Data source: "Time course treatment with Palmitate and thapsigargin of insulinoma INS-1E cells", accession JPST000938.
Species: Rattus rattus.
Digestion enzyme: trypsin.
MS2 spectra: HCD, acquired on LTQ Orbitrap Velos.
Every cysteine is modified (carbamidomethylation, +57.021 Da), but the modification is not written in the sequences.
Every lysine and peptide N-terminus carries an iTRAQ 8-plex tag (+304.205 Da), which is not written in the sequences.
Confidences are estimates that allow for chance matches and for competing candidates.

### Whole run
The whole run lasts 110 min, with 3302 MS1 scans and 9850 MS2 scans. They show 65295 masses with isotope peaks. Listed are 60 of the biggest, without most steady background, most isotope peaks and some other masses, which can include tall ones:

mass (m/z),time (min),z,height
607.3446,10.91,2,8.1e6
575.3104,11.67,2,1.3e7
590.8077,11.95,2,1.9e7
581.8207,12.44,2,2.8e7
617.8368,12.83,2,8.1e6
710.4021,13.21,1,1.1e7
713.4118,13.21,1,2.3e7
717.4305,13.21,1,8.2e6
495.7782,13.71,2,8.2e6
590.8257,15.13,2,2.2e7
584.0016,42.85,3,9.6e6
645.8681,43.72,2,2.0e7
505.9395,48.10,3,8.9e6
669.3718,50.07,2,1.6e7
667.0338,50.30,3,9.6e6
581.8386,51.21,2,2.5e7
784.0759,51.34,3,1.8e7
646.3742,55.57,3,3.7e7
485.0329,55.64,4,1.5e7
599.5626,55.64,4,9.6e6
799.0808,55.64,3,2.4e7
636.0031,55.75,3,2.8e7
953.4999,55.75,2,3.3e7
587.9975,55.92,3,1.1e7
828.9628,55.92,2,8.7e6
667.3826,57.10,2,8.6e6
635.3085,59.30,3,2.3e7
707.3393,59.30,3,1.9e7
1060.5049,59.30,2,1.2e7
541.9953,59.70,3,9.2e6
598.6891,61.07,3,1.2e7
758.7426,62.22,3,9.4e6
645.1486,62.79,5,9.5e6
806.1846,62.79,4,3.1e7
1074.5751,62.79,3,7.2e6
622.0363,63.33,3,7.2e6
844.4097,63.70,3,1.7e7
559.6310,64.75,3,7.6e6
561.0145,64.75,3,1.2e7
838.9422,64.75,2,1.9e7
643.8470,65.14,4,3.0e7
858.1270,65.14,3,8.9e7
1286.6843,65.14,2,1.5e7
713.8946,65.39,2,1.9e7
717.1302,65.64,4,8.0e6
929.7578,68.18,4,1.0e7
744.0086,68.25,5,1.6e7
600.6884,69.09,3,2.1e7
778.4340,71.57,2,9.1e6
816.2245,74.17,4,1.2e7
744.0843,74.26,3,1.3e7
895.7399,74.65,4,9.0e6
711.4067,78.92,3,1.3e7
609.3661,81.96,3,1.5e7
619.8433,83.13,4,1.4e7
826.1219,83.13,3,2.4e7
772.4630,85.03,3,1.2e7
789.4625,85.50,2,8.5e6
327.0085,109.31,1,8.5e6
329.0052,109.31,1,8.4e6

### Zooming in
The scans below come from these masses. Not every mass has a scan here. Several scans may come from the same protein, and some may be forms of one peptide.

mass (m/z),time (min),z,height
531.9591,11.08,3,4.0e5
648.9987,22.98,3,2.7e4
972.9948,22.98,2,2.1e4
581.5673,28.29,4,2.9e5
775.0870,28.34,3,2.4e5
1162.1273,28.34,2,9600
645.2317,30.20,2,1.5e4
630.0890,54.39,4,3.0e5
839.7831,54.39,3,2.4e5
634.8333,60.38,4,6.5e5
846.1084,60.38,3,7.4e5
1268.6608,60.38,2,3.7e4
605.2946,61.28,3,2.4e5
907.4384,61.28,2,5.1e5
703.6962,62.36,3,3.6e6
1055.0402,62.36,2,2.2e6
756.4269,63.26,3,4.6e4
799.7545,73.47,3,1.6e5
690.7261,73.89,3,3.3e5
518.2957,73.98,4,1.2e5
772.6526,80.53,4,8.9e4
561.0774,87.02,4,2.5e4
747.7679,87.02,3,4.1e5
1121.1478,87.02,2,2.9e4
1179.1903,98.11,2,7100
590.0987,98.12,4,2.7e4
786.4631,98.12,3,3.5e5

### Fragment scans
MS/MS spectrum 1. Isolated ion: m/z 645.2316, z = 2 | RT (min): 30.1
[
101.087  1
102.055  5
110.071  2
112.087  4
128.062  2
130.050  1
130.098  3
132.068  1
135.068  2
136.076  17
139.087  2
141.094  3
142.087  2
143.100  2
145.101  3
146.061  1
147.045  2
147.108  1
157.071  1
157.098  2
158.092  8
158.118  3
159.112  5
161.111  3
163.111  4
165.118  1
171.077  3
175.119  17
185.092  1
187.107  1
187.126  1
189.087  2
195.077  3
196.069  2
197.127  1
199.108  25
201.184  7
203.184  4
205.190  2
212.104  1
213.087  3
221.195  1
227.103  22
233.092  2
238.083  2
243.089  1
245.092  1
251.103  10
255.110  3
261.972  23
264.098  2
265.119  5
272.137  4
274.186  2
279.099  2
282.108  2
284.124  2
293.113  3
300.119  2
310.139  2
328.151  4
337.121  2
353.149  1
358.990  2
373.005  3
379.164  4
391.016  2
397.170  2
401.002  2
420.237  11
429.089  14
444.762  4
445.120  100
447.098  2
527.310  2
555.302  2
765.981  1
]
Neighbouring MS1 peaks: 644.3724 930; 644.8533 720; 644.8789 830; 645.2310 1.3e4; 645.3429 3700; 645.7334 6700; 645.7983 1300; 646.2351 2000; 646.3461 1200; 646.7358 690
Proposed peptides: none found

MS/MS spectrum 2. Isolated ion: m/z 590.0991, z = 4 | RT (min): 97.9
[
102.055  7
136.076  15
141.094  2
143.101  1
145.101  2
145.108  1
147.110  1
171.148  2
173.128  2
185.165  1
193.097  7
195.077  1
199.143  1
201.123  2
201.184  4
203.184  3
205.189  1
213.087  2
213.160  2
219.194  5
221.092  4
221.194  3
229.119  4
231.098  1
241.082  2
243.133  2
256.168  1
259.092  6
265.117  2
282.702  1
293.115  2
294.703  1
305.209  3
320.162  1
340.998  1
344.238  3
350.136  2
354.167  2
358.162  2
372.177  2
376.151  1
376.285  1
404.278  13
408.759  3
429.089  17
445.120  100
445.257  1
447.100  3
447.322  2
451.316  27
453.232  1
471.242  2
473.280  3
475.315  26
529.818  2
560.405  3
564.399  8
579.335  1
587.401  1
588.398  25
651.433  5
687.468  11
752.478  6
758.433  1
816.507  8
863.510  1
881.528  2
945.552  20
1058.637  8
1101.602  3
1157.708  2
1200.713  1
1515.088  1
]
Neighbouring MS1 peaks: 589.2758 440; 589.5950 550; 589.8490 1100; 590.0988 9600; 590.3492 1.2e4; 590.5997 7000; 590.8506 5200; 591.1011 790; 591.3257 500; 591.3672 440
Proposed peptides:
  VAIVEELVVGYETSLK [secure, 99%]
Protein: N(alpha)-acetyltransferase 15, NatA auxiliary subunit (Naa15, D3ZD89, Rattus norvegicus)
Peaks accounted for: 451.316 is y(1), 564.399 is y(2), 282.702 is y(2)(2+), 651.433 is y(3), 752.478 is y(4), 881.528 is y(5), 1101.602 is y(7), 404.278 is b(1), 475.315 is b(2), 588.398 is b(3), 687.468 is b(4), 816.507 is b(5), 945.552 is b(6), 1058.637 is b(7), 1157.708 is b(8), 863.510 is y(5)-H2O, 376.285 is a(1), 447.322 is a(2), 560.405 is a(3), 171.148 is VV-CO internal, 173.128 is SL-CO internal, 185.165 is IV-CO internal, 193.097 is GY-CO internal, 199.143 is VV internal, 201.123 is SL internal, 213.087 is ET-H2O internal, 213.160 is IV internal, 221.092 is GY internal, 229.119 is VE internal, 231.098 is ET internal, 241.082 is EE-H2O internal, 243.133 is EL internal, 256.168 is VVG internal, 259.092 is EE internal, 265.117 is YE-CO internal, 293.115 is YE internal, 320.162 is VGY internal, 350.136 is GYE internal, 354.167 is EEL-H2O internal, 358.162 is VEE internal, 372.177 is EEL internal, 471.242 is IVEE internal, 102.055 is immonium E, 136.076 is immonium Y, 305.209 is tag ion

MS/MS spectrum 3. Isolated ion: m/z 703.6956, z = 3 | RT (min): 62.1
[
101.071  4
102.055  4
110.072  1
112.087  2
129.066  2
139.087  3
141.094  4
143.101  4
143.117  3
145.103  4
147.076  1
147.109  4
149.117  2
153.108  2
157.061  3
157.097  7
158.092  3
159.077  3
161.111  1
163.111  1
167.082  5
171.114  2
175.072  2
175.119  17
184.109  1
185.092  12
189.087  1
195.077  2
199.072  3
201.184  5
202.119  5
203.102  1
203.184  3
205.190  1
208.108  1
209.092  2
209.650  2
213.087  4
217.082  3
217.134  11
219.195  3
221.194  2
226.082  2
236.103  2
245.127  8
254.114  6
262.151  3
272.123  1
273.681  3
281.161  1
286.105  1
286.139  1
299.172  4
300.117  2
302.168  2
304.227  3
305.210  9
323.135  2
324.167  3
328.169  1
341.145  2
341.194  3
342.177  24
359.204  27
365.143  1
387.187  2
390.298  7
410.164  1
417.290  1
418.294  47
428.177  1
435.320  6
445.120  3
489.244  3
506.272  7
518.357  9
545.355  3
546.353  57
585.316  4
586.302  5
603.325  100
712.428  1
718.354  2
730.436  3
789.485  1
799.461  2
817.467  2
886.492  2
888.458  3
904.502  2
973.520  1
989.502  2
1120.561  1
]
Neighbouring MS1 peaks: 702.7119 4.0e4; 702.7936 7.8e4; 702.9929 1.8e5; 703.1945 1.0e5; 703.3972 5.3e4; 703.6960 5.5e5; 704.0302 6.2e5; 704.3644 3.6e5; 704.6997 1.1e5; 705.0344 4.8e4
Proposed peptides:
  LQPSSSSETGLDPFPSR [secure, 99%]
Protein: Ataxin 2-like (Atxn2l, A0A0G2JYE0, Rattus norvegicus)
Peaks accounted for: 175.119 is y(1), 262.151 is y(2), 359.204 is y(3), 506.272 is y(4), 603.325 is y(5), 302.168 is y(5)(2+), 718.354 is y(6), 888.458 is y(8), 989.502 is y(9), 418.294 is b(1), 546.353 is b(2), 730.436 is b(4), 817.467 is b(5), 904.502 is b(6), 1120.561 is b(8), 158.092 is y(1)-NH3, 245.127 is y(2)-NH3, 341.194 is y(3)-H2O, 342.177 is y(3)-NH3, 489.244 is y(4)-NH3, 585.316 is y(5)-H2O, 586.302 is y(5)-NH3, 712.428 is b(4)-H2O, 799.461 is b(5)-H2O, 886.492 is b(6)-H2O, 973.520 is b(7)-H2O, 390.298 is a(1), 518.357 is a(2), 789.485 is a(5), 143.117 is GL-CO internal, 147.076 is SS-CO internal, 157.061 is SS-H2O internal, 157.097 is PS-CO internal, 159.077 is TG internal, 167.082 is PS-H2O internal, 171.114 is GL internal, 175.072 is SS internal, 185.092 is PS internal, 189.087 is SE-CO internal, 199.072 is SE-H2O internal, 213.087 is DP internal, 217.082 is SE internal, 254.114 is PSS-H2O internal, 272.123 is PSS internal, 286.139 is GLD internal, 387.187 is TGLD internal, 101.071 is immonium Q, 102.055 is immonium E, 112.087 is immonium R-NH3, 305.210 is tag ion

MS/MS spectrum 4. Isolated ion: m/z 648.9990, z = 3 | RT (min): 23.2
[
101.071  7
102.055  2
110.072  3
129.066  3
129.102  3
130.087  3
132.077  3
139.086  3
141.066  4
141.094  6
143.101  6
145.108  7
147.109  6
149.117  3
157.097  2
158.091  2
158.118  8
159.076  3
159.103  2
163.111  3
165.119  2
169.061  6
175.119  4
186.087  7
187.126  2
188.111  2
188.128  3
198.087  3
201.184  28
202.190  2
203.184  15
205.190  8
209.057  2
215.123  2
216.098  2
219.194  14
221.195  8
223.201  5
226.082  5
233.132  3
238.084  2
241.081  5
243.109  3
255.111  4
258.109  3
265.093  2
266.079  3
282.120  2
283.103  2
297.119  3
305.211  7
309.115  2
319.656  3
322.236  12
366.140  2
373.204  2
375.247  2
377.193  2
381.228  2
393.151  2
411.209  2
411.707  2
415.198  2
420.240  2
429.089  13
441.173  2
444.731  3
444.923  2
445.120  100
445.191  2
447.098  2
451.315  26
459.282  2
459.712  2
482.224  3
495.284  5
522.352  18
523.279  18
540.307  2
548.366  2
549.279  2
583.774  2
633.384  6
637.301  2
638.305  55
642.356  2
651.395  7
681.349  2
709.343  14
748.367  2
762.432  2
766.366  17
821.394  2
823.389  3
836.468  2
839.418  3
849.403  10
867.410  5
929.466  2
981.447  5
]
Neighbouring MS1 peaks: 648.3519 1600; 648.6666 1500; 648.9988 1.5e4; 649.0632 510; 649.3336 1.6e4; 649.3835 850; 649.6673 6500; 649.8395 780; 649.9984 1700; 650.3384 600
Proposed peptides:
  W(diox)DAGTNQGQEAK [probable, 90%]
Protein: WASH complex subunit 2 (Washc2, Q80X08, Rattus norvegicus)
Peaks accounted for: 451.315 is y(1), 522.352 is y(2), 651.395 is y(3), 836.468 is y(5), 523.279 is b(1), 638.305 is b(2), 709.343 is b(3), 766.366 is b(4), 867.410 is b(5), 981.447 is b(6), 633.384 is y(3)-H2O, 762.432 is y(4)-NH3, 381.228 is y(4)-H2O(2+), 849.403 is b(5)-H2O, 495.284 is a(1), 681.349 is a(3), 839.418 is a(5), 101.071 is immonium Q, 102.055 is immonium E, 305.211 is tag ion

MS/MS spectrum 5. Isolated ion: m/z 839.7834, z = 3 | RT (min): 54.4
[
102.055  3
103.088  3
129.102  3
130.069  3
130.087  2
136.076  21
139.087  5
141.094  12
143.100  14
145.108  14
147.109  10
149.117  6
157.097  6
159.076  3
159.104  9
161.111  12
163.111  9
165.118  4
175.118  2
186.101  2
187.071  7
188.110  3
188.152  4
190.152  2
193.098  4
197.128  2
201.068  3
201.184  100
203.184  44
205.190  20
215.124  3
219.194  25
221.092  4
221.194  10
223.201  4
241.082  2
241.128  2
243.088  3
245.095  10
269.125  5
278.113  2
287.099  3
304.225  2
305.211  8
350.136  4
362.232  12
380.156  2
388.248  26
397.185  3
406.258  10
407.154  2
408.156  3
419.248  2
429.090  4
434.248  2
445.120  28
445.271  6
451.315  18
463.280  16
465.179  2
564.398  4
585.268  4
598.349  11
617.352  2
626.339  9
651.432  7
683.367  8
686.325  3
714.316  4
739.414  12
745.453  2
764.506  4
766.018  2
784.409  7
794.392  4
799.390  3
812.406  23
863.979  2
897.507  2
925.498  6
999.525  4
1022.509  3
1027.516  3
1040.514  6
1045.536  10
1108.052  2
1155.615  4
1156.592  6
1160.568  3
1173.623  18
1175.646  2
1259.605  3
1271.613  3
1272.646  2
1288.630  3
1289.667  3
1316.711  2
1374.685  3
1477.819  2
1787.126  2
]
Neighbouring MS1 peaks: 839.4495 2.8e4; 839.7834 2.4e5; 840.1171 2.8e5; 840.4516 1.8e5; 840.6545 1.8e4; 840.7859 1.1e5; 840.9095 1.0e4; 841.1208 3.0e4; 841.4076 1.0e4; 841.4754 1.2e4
Proposed peptides:
  TGYGEIN(deam)GNAGEREISLK [probable, 90%]
Protein: Nuclear FMR1 interacting protein 2 (Nufip2, D3ZC82, Rattus norvegicus)
Peaks accounted for: 451.315 is y(1), 564.398 is y(2), 651.432 is y(3), 764.506 is y(4), 1477.819 is y(11), 739.414 is y(11)(2+), 406.258 is b(1), 463.280 is b(2), 626.339 is b(3), 683.367 is b(4), 812.406 is b(5), 925.498 is b(6), 1040.514 is b(7), 445.271 is b(2)-H2O, 794.392 is b(5)-H2O, 1022.509 is b(7)-H2O, 598.349 is a(3), 784.409 is a(5), 278.113 is GYG internal, 287.099 is N(deam)GN internal, 350.136 is YGE internal, 407.154 is GYGE internal, 102.055 is immonium E, 136.076 is immonium Y, 305.211 is tag ion

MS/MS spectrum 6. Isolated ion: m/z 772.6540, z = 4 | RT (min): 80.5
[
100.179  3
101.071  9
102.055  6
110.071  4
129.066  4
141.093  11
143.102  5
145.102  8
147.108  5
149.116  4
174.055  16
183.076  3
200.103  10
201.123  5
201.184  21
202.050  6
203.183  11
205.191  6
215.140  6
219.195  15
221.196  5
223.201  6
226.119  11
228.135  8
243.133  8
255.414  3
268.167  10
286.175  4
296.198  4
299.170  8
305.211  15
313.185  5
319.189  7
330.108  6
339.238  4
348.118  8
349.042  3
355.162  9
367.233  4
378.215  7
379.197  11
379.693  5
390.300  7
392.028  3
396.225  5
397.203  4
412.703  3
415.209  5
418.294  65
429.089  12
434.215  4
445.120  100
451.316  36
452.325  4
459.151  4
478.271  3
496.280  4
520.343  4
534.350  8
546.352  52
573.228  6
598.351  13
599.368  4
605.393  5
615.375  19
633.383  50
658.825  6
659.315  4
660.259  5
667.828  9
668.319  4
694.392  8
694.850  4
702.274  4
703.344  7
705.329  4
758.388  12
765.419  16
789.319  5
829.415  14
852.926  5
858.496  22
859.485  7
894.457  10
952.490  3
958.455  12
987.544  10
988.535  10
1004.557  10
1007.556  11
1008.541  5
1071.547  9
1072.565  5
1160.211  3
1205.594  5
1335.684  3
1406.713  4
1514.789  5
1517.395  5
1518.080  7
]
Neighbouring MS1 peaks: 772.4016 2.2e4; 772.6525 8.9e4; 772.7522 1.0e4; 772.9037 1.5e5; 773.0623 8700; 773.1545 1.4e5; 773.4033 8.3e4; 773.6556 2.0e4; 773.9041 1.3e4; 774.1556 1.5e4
Proposed peptides: none found

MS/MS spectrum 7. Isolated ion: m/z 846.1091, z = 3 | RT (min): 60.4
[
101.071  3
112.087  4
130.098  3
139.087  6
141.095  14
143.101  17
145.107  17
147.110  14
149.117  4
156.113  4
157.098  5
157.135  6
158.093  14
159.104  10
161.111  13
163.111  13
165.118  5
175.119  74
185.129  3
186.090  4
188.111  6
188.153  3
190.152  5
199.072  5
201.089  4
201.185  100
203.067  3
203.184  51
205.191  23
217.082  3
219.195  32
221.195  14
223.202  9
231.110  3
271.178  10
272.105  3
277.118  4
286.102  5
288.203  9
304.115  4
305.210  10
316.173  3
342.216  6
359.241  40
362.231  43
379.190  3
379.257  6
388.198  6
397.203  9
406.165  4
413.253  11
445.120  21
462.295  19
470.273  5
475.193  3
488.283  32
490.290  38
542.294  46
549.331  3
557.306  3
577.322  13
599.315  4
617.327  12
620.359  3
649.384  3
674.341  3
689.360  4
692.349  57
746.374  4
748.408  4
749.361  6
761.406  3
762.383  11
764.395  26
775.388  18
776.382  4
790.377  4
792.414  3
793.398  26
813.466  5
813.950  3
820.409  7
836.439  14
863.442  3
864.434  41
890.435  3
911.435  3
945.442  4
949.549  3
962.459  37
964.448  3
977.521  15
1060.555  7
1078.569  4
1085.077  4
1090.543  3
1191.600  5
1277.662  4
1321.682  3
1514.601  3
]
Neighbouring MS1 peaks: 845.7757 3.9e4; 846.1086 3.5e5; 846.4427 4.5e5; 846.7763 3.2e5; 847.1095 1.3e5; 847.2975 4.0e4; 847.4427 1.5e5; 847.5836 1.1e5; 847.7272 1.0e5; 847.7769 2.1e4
Proposed peptides:
  GQSDTAITKDM(ox)FEEALR [secure, 99%]
Protein: DNA replication licensing factor MCM4 (Mcm4, A6JSR9, Rattus norvegicus)
Peaks accounted for: 175.119 is y(1), 288.203 is y(2), 359.241 is y(3), 488.283 is y(4), 617.327 is y(5), 764.395 is y(6), 911.435 is y(7), 362.231 is b(1), 490.290 is b(2), 577.322 is b(3), 692.349 is b(4), 793.398 is b(5), 864.434 is b(6), 977.521 is b(7), 1078.569 is b(8), 158.093 is y(1)-NH3, 271.178 is y(2)-NH3, 342.216 is y(3)-NH3, 470.273 is y(4)-H2O, 599.315 is y(5)-H2O, 746.374 is y(6)-H2O, 962.459 is y(8)-CH4SO, 674.341 is b(4)-H2O, 775.388 is b(5)-H2O, 776.382 is b(5)-NH3, 1060.555 is b(8)-H2O, 462.295 is a(2), 549.331 is a(3), 836.439 is a(6), 157.135 is AI-CO internal, 185.129 is AI internal, 199.072 is DT-H2O internal, 201.089 is EA internal, 203.067 is SD internal, 217.082 is DT internal, 277.118 is FE internal, 286.102 is SDT-H2O internal, 304.115 is SDT internal, 406.165 is FEE internal, 649.384 is TKD internal, 101.071 is immonium Q, 112.087 is immonium R-NH3, 305.210 is tag ion

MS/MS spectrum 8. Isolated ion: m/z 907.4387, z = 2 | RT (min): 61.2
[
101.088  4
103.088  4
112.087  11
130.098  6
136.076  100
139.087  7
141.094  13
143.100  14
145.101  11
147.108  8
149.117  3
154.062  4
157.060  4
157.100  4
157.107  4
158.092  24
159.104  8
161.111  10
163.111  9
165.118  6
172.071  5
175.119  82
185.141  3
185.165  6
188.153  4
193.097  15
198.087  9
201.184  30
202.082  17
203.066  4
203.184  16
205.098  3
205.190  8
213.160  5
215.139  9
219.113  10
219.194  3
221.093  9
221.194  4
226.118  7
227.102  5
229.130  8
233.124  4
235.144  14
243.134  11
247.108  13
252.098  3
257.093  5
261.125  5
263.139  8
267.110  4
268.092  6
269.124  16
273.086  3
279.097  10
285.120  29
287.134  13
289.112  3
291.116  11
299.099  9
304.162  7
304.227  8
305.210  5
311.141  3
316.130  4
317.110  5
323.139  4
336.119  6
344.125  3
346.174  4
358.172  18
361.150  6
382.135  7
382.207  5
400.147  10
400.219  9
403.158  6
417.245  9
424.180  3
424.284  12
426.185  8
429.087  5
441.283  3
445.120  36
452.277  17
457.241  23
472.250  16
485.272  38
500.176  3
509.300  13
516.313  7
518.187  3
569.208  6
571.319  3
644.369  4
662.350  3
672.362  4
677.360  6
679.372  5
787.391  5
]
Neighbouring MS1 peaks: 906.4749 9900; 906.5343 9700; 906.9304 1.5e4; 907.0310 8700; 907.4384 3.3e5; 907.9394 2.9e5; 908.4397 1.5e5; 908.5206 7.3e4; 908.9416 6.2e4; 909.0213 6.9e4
Proposed peptides:
  FGYDSNM(ox)YVLER [secure, 99%]
Protein: Centrosomal protein 170B (Cep170b, D4A1G8, Rattus norvegicus)
Peaks accounted for: 175.119 is y(1), 304.162 is y(2), 417.245 is y(3), 516.313 is y(4), 679.372 is y(5), 452.277 is b(1), 509.300 is b(2), 672.362 is b(3), 787.391 is b(4), 157.107 is y(1)-H2O, 158.092 is y(1)-NH3, 287.134 is y(2)-NH3, 400.219 is y(3)-NH3, 662.350 is y(5)-NH3, 424.284 is a(1), 644.369 is a(3), 299.099 is DSN-H2O internal, 317.110 is DSN internal, 336.119 is GYD internal, 112.087 is immonium R-NH3, 136.076 is immonium Y, 305.210 is tag ion

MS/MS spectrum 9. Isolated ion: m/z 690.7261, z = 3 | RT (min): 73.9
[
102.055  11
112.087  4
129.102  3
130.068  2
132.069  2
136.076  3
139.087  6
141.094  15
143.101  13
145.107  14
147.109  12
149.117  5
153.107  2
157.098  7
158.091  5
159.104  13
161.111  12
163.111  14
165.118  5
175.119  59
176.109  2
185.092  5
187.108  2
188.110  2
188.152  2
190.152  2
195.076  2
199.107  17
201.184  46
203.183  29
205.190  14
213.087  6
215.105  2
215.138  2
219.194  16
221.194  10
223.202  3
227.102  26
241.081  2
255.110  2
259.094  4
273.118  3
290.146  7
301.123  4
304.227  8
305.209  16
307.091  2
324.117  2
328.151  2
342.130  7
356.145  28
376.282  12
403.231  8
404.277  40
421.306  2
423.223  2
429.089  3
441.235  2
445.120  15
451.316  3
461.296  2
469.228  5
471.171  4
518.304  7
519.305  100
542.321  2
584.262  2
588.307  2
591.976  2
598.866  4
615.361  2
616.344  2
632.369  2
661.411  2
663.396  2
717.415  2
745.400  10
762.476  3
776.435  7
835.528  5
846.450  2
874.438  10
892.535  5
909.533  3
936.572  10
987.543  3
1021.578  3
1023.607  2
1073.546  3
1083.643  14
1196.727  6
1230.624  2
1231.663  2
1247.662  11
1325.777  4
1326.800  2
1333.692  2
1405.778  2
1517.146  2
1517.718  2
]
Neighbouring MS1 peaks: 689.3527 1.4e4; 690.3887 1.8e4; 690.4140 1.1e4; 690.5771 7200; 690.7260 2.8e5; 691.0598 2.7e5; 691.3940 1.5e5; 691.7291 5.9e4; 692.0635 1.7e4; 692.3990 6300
Proposed peptides:
  VDPEELFTKLDR [secure, 99%]
Protein: non-specific serine/threonine protein kinase (Stk25, A0A8I5ZQ80, Rattus norvegicus)
Peaks accounted for: 175.119 is y(1), 290.146 is y(2), 403.231 is y(3), 835.528 is y(4), 936.572 is y(5), 1083.643 is y(6), 542.321 is y(6)(2+), 1196.727 is y(7), 598.866 is y(7)(2+), 1325.777 is y(8), 663.396 is y(8)(2+), 776.435 is y(10)(2+), 404.277 is b(1), 519.305 is b(2), 745.400 is b(4), 874.438 is b(5), 987.543 is b(6), 158.091 is y(1)-NH3, 273.118 is y(2)-NH3, 376.282 is a(1), 717.415 is a(4), 846.450 is a(5), 324.117 is DPE-H2O internal, 342.130 is DPE internal, 356.145 is PEE internal, 469.228 is PEEL internal, 471.171 is DPEE internal, 661.411 is KLD internal, 102.055 is immonium E, 112.087 is immonium R-NH3, 305.209 is tag ion, 1326.800 is y(8) iso1

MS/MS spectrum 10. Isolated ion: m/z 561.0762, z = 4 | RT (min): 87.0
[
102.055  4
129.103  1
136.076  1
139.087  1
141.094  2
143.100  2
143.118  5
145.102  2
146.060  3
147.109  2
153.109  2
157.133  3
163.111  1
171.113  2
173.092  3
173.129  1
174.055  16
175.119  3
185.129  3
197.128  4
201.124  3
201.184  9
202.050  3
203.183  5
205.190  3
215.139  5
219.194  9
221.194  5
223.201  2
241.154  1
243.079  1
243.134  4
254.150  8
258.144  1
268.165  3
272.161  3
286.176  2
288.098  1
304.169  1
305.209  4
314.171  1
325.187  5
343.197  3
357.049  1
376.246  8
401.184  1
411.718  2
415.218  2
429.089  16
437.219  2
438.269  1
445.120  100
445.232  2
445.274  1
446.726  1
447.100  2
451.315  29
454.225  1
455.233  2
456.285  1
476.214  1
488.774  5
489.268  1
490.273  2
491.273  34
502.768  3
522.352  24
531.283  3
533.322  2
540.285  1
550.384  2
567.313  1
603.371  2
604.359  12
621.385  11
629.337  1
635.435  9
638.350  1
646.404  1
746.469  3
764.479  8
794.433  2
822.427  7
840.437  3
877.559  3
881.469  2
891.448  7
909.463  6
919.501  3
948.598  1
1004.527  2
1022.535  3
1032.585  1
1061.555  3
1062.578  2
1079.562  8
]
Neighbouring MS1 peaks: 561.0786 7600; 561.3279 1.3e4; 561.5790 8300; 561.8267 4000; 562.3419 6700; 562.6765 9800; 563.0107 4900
Proposed peptides:
  ADIW(diox)SLGITAIELAK [probable, 90%]
Protein: non-specific serine/threonine protein kinase (Stk25, A0A8I5ZQ80, Rattus norvegicus)
Peaks accounted for: 451.315 is y(1), 522.352 is y(2), 635.435 is y(3), 764.479 is y(4), 877.559 is y(5), 948.598 is y(6), 376.246 is b(1), 491.273 is b(2), 604.359 is b(3), 822.427 is b(4), 909.463 is b(5), 1022.535 is b(6), 1079.562 is b(7), 746.469 is y(4)-H2O, 891.448 is b(5)-H2O, 1004.527 is b(6)-H2O, 1061.555 is b(7)-H2O, 794.433 is a(4), 881.469 is a(5), 254.150 is GIT-H2O internal, 258.144 is SLG internal, 268.165 is ITA-H2O internal, 272.161 is GIT internal, 286.176 is ITA internal, 314.171 is AIE internal, 343.197 is GITA internal, 415.218 is TAIE internal, 476.214 is W(diox)SLG internal, 102.055 is immonium E, 305.209 is tag ion

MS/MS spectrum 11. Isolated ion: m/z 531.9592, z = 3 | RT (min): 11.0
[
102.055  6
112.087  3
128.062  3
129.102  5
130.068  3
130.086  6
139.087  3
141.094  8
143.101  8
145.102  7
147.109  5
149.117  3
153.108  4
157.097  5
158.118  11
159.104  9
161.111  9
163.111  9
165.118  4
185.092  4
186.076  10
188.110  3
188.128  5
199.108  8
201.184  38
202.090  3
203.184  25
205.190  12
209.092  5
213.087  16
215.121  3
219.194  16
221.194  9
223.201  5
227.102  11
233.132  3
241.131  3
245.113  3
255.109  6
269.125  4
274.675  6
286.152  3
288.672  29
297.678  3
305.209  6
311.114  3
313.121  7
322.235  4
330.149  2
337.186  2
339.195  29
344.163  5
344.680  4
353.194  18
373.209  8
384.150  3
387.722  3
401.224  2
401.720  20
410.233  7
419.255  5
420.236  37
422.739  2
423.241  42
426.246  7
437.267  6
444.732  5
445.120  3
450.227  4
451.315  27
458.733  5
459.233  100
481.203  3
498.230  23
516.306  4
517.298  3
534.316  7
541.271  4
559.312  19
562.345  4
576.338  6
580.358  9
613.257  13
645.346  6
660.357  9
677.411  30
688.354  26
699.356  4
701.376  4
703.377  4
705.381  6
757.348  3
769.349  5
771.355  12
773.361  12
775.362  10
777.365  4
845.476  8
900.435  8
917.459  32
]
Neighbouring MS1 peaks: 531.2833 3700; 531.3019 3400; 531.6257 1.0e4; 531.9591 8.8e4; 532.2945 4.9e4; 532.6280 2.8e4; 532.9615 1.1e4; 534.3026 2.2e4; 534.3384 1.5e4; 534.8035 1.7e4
Proposed peptides:
  DREPDPEK [secure, 99%]
Protein: Synaptotagmin-13 (Syt13, Q925B5, Rattus norvegicus)
Peaks accounted for: 451.315 is y(1), 580.358 is y(2), 677.411 is y(3), 420.236 is b(1), 576.338 is b(2), 288.672 is b(2)(2+), 705.381 is b(3), 353.194 is b(3)(2+), 401.720 is b(4)(2+), 917.459 is b(5), 459.233 is b(5)(2+), 562.345 is y(2)-H2O, 559.312 is b(2)-NH3, 688.354 is b(3)-NH3, 344.680 is b(3)-NH3(2+), 900.435 is b(5)-NH3, 450.227 is b(5)-H2O(2+), 498.230 is REPD internal, 102.055 is immonium E, 112.087 is immonium R-NH3, 305.209 is tag ion

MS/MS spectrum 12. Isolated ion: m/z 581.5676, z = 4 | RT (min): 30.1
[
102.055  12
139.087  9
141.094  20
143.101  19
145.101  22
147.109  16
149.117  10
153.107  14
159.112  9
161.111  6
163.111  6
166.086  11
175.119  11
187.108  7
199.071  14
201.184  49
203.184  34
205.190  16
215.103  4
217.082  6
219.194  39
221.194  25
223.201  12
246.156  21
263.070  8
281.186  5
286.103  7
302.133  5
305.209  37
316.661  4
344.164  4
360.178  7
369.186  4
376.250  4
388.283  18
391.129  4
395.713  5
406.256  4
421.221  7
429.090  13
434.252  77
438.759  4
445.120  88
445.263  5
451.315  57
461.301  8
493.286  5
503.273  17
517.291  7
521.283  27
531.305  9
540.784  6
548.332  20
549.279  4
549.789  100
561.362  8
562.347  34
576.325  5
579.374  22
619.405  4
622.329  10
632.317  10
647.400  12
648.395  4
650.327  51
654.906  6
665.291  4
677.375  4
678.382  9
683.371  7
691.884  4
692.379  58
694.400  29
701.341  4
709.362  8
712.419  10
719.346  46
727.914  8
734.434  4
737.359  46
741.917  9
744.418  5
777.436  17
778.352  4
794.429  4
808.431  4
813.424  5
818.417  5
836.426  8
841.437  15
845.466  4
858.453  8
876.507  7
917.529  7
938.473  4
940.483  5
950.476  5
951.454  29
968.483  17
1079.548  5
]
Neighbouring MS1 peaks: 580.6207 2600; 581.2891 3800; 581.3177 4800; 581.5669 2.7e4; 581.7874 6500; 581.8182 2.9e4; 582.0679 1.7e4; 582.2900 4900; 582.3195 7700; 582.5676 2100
Proposed peptides:
  ESESVDKVM(ox)DQK [secure, 99%]
Protein: Heterogeneous nuclear ribonucleoprotein D0 (Hnrnpd, Q9JJ54, Rattus norvegicus)
Peaks accounted for: 451.315 is y(1), 579.374 is y(2), 694.400 is y(3), 841.437 is y(4), 421.221 is y(4)(2+), 744.418 is y(7)(2+), 434.252 is b(1), 521.283 is b(2), 650.327 is b(3), 737.359 is b(4), 836.426 is b(5), 951.454 is b(6), 692.379 is b(7)(2+), 741.917 is b(8)(2+), 561.362 is y(2)-H2O, 562.347 is y(2)-NH3, 677.375 is y(3)-NH3, 777.436 is y(4)-CH4SO, 876.507 is y(5)-CH4SO, 712.419 is y(7)-CH4SO(2+), 503.273 is b(2)-H2O, 632.317 is b(3)-H2O, 719.346 is b(4)-H2O, 818.417 is b(5)-H2O, 683.371 is b(7)-H2O(2+), 406.256 is a(1), 493.286 is a(2), 622.329 is a(3), 709.362 is a(4), 808.431 is a(5), 302.133 is SVD internal, 391.129 is M(ox)DQ internal, 647.400 is VDK internal, 734.434 is SVDK internal, 794.429 is DKVM(ox) internal, 102.055 is immonium E, 305.209 is tag ion, 648.395 is VDK internal iso1

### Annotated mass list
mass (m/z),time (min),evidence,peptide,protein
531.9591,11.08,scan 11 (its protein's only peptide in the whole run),DREPDPEK,Syt13 (rests on one peptide)
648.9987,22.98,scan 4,W(diox)DAGTNQGQEAK,Washc2
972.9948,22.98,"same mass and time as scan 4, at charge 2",W(diox)DAGTNQGQEAK,Washc2
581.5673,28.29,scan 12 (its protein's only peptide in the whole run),ESESVDKVM(ox)DQK,Hnrnpd (rests on one peptide)
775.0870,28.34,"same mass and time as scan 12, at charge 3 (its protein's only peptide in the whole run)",ESESVDKVM(ox)DQK,Hnrnpd (rests on one peptide)
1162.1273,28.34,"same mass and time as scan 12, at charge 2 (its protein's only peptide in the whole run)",ESESVDKVM(ox)DQK,Hnrnpd (rests on one peptide)
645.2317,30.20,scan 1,no label,-
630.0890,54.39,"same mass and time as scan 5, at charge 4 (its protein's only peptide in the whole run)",TGYGEIN(deam)GNAGEREISLK,Nufip2 (rests on one peptide)
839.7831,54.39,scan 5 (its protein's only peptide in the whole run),TGYGEIN(deam)GNAGEREISLK,Nufip2 (rests on one peptide)
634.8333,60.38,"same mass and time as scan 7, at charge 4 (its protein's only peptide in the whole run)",GQSDTAITKDM(ox)FEEALR,Mcm4 (rests on one peptide)
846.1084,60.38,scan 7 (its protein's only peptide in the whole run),GQSDTAITKDM(ox)FEEALR,Mcm4 (rests on one peptide)
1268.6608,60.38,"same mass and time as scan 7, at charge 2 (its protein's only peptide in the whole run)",GQSDTAITKDM(ox)FEEALR,Mcm4 (rests on one peptide)
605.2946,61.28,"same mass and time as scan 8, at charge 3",FGYDSNM(ox)YVLER,Cep170b
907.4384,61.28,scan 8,FGYDSNM(ox)YVLER,Cep170b
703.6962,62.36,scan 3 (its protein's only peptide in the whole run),LQPSSSSETGLDPFPSR,Atxn2l (rests on one peptide)
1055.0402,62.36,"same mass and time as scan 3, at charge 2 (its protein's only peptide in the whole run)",LQPSSSSETGLDPFPSR,Atxn2l (rests on one peptide)
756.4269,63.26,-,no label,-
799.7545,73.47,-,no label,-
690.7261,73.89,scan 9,VDPEELFTKLDR,Stk25
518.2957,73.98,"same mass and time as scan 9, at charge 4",VDPEELFTKLDR,Stk25
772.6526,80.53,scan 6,no label,-
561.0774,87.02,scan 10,ADIW(diox)SLGITAIELAK,Stk25
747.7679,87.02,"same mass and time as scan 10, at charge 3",ADIW(diox)SLGITAIELAK,Stk25
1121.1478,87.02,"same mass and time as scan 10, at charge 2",ADIW(diox)SLGITAIELAK,Stk25
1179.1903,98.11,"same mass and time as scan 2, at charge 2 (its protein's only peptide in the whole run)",VAIVEELVVGYETSLK,Naa15 (rests on one peptide)
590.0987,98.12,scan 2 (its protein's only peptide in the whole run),VAIVEELVVGYETSLK,Naa15 (rests on one peptide)
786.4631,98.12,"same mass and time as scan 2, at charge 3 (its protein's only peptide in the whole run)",VAIVEELVVGYETSLK,Naa15 (rests on one peptide)

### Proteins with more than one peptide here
- Scans 9 and 10: 2 peptides of non-specific serine/threonine protein kinase (Stk25, A0A8I5ZQ80, Rattus norvegicus). These scans cover residues 35-46 and 208-222 of its 438 residues.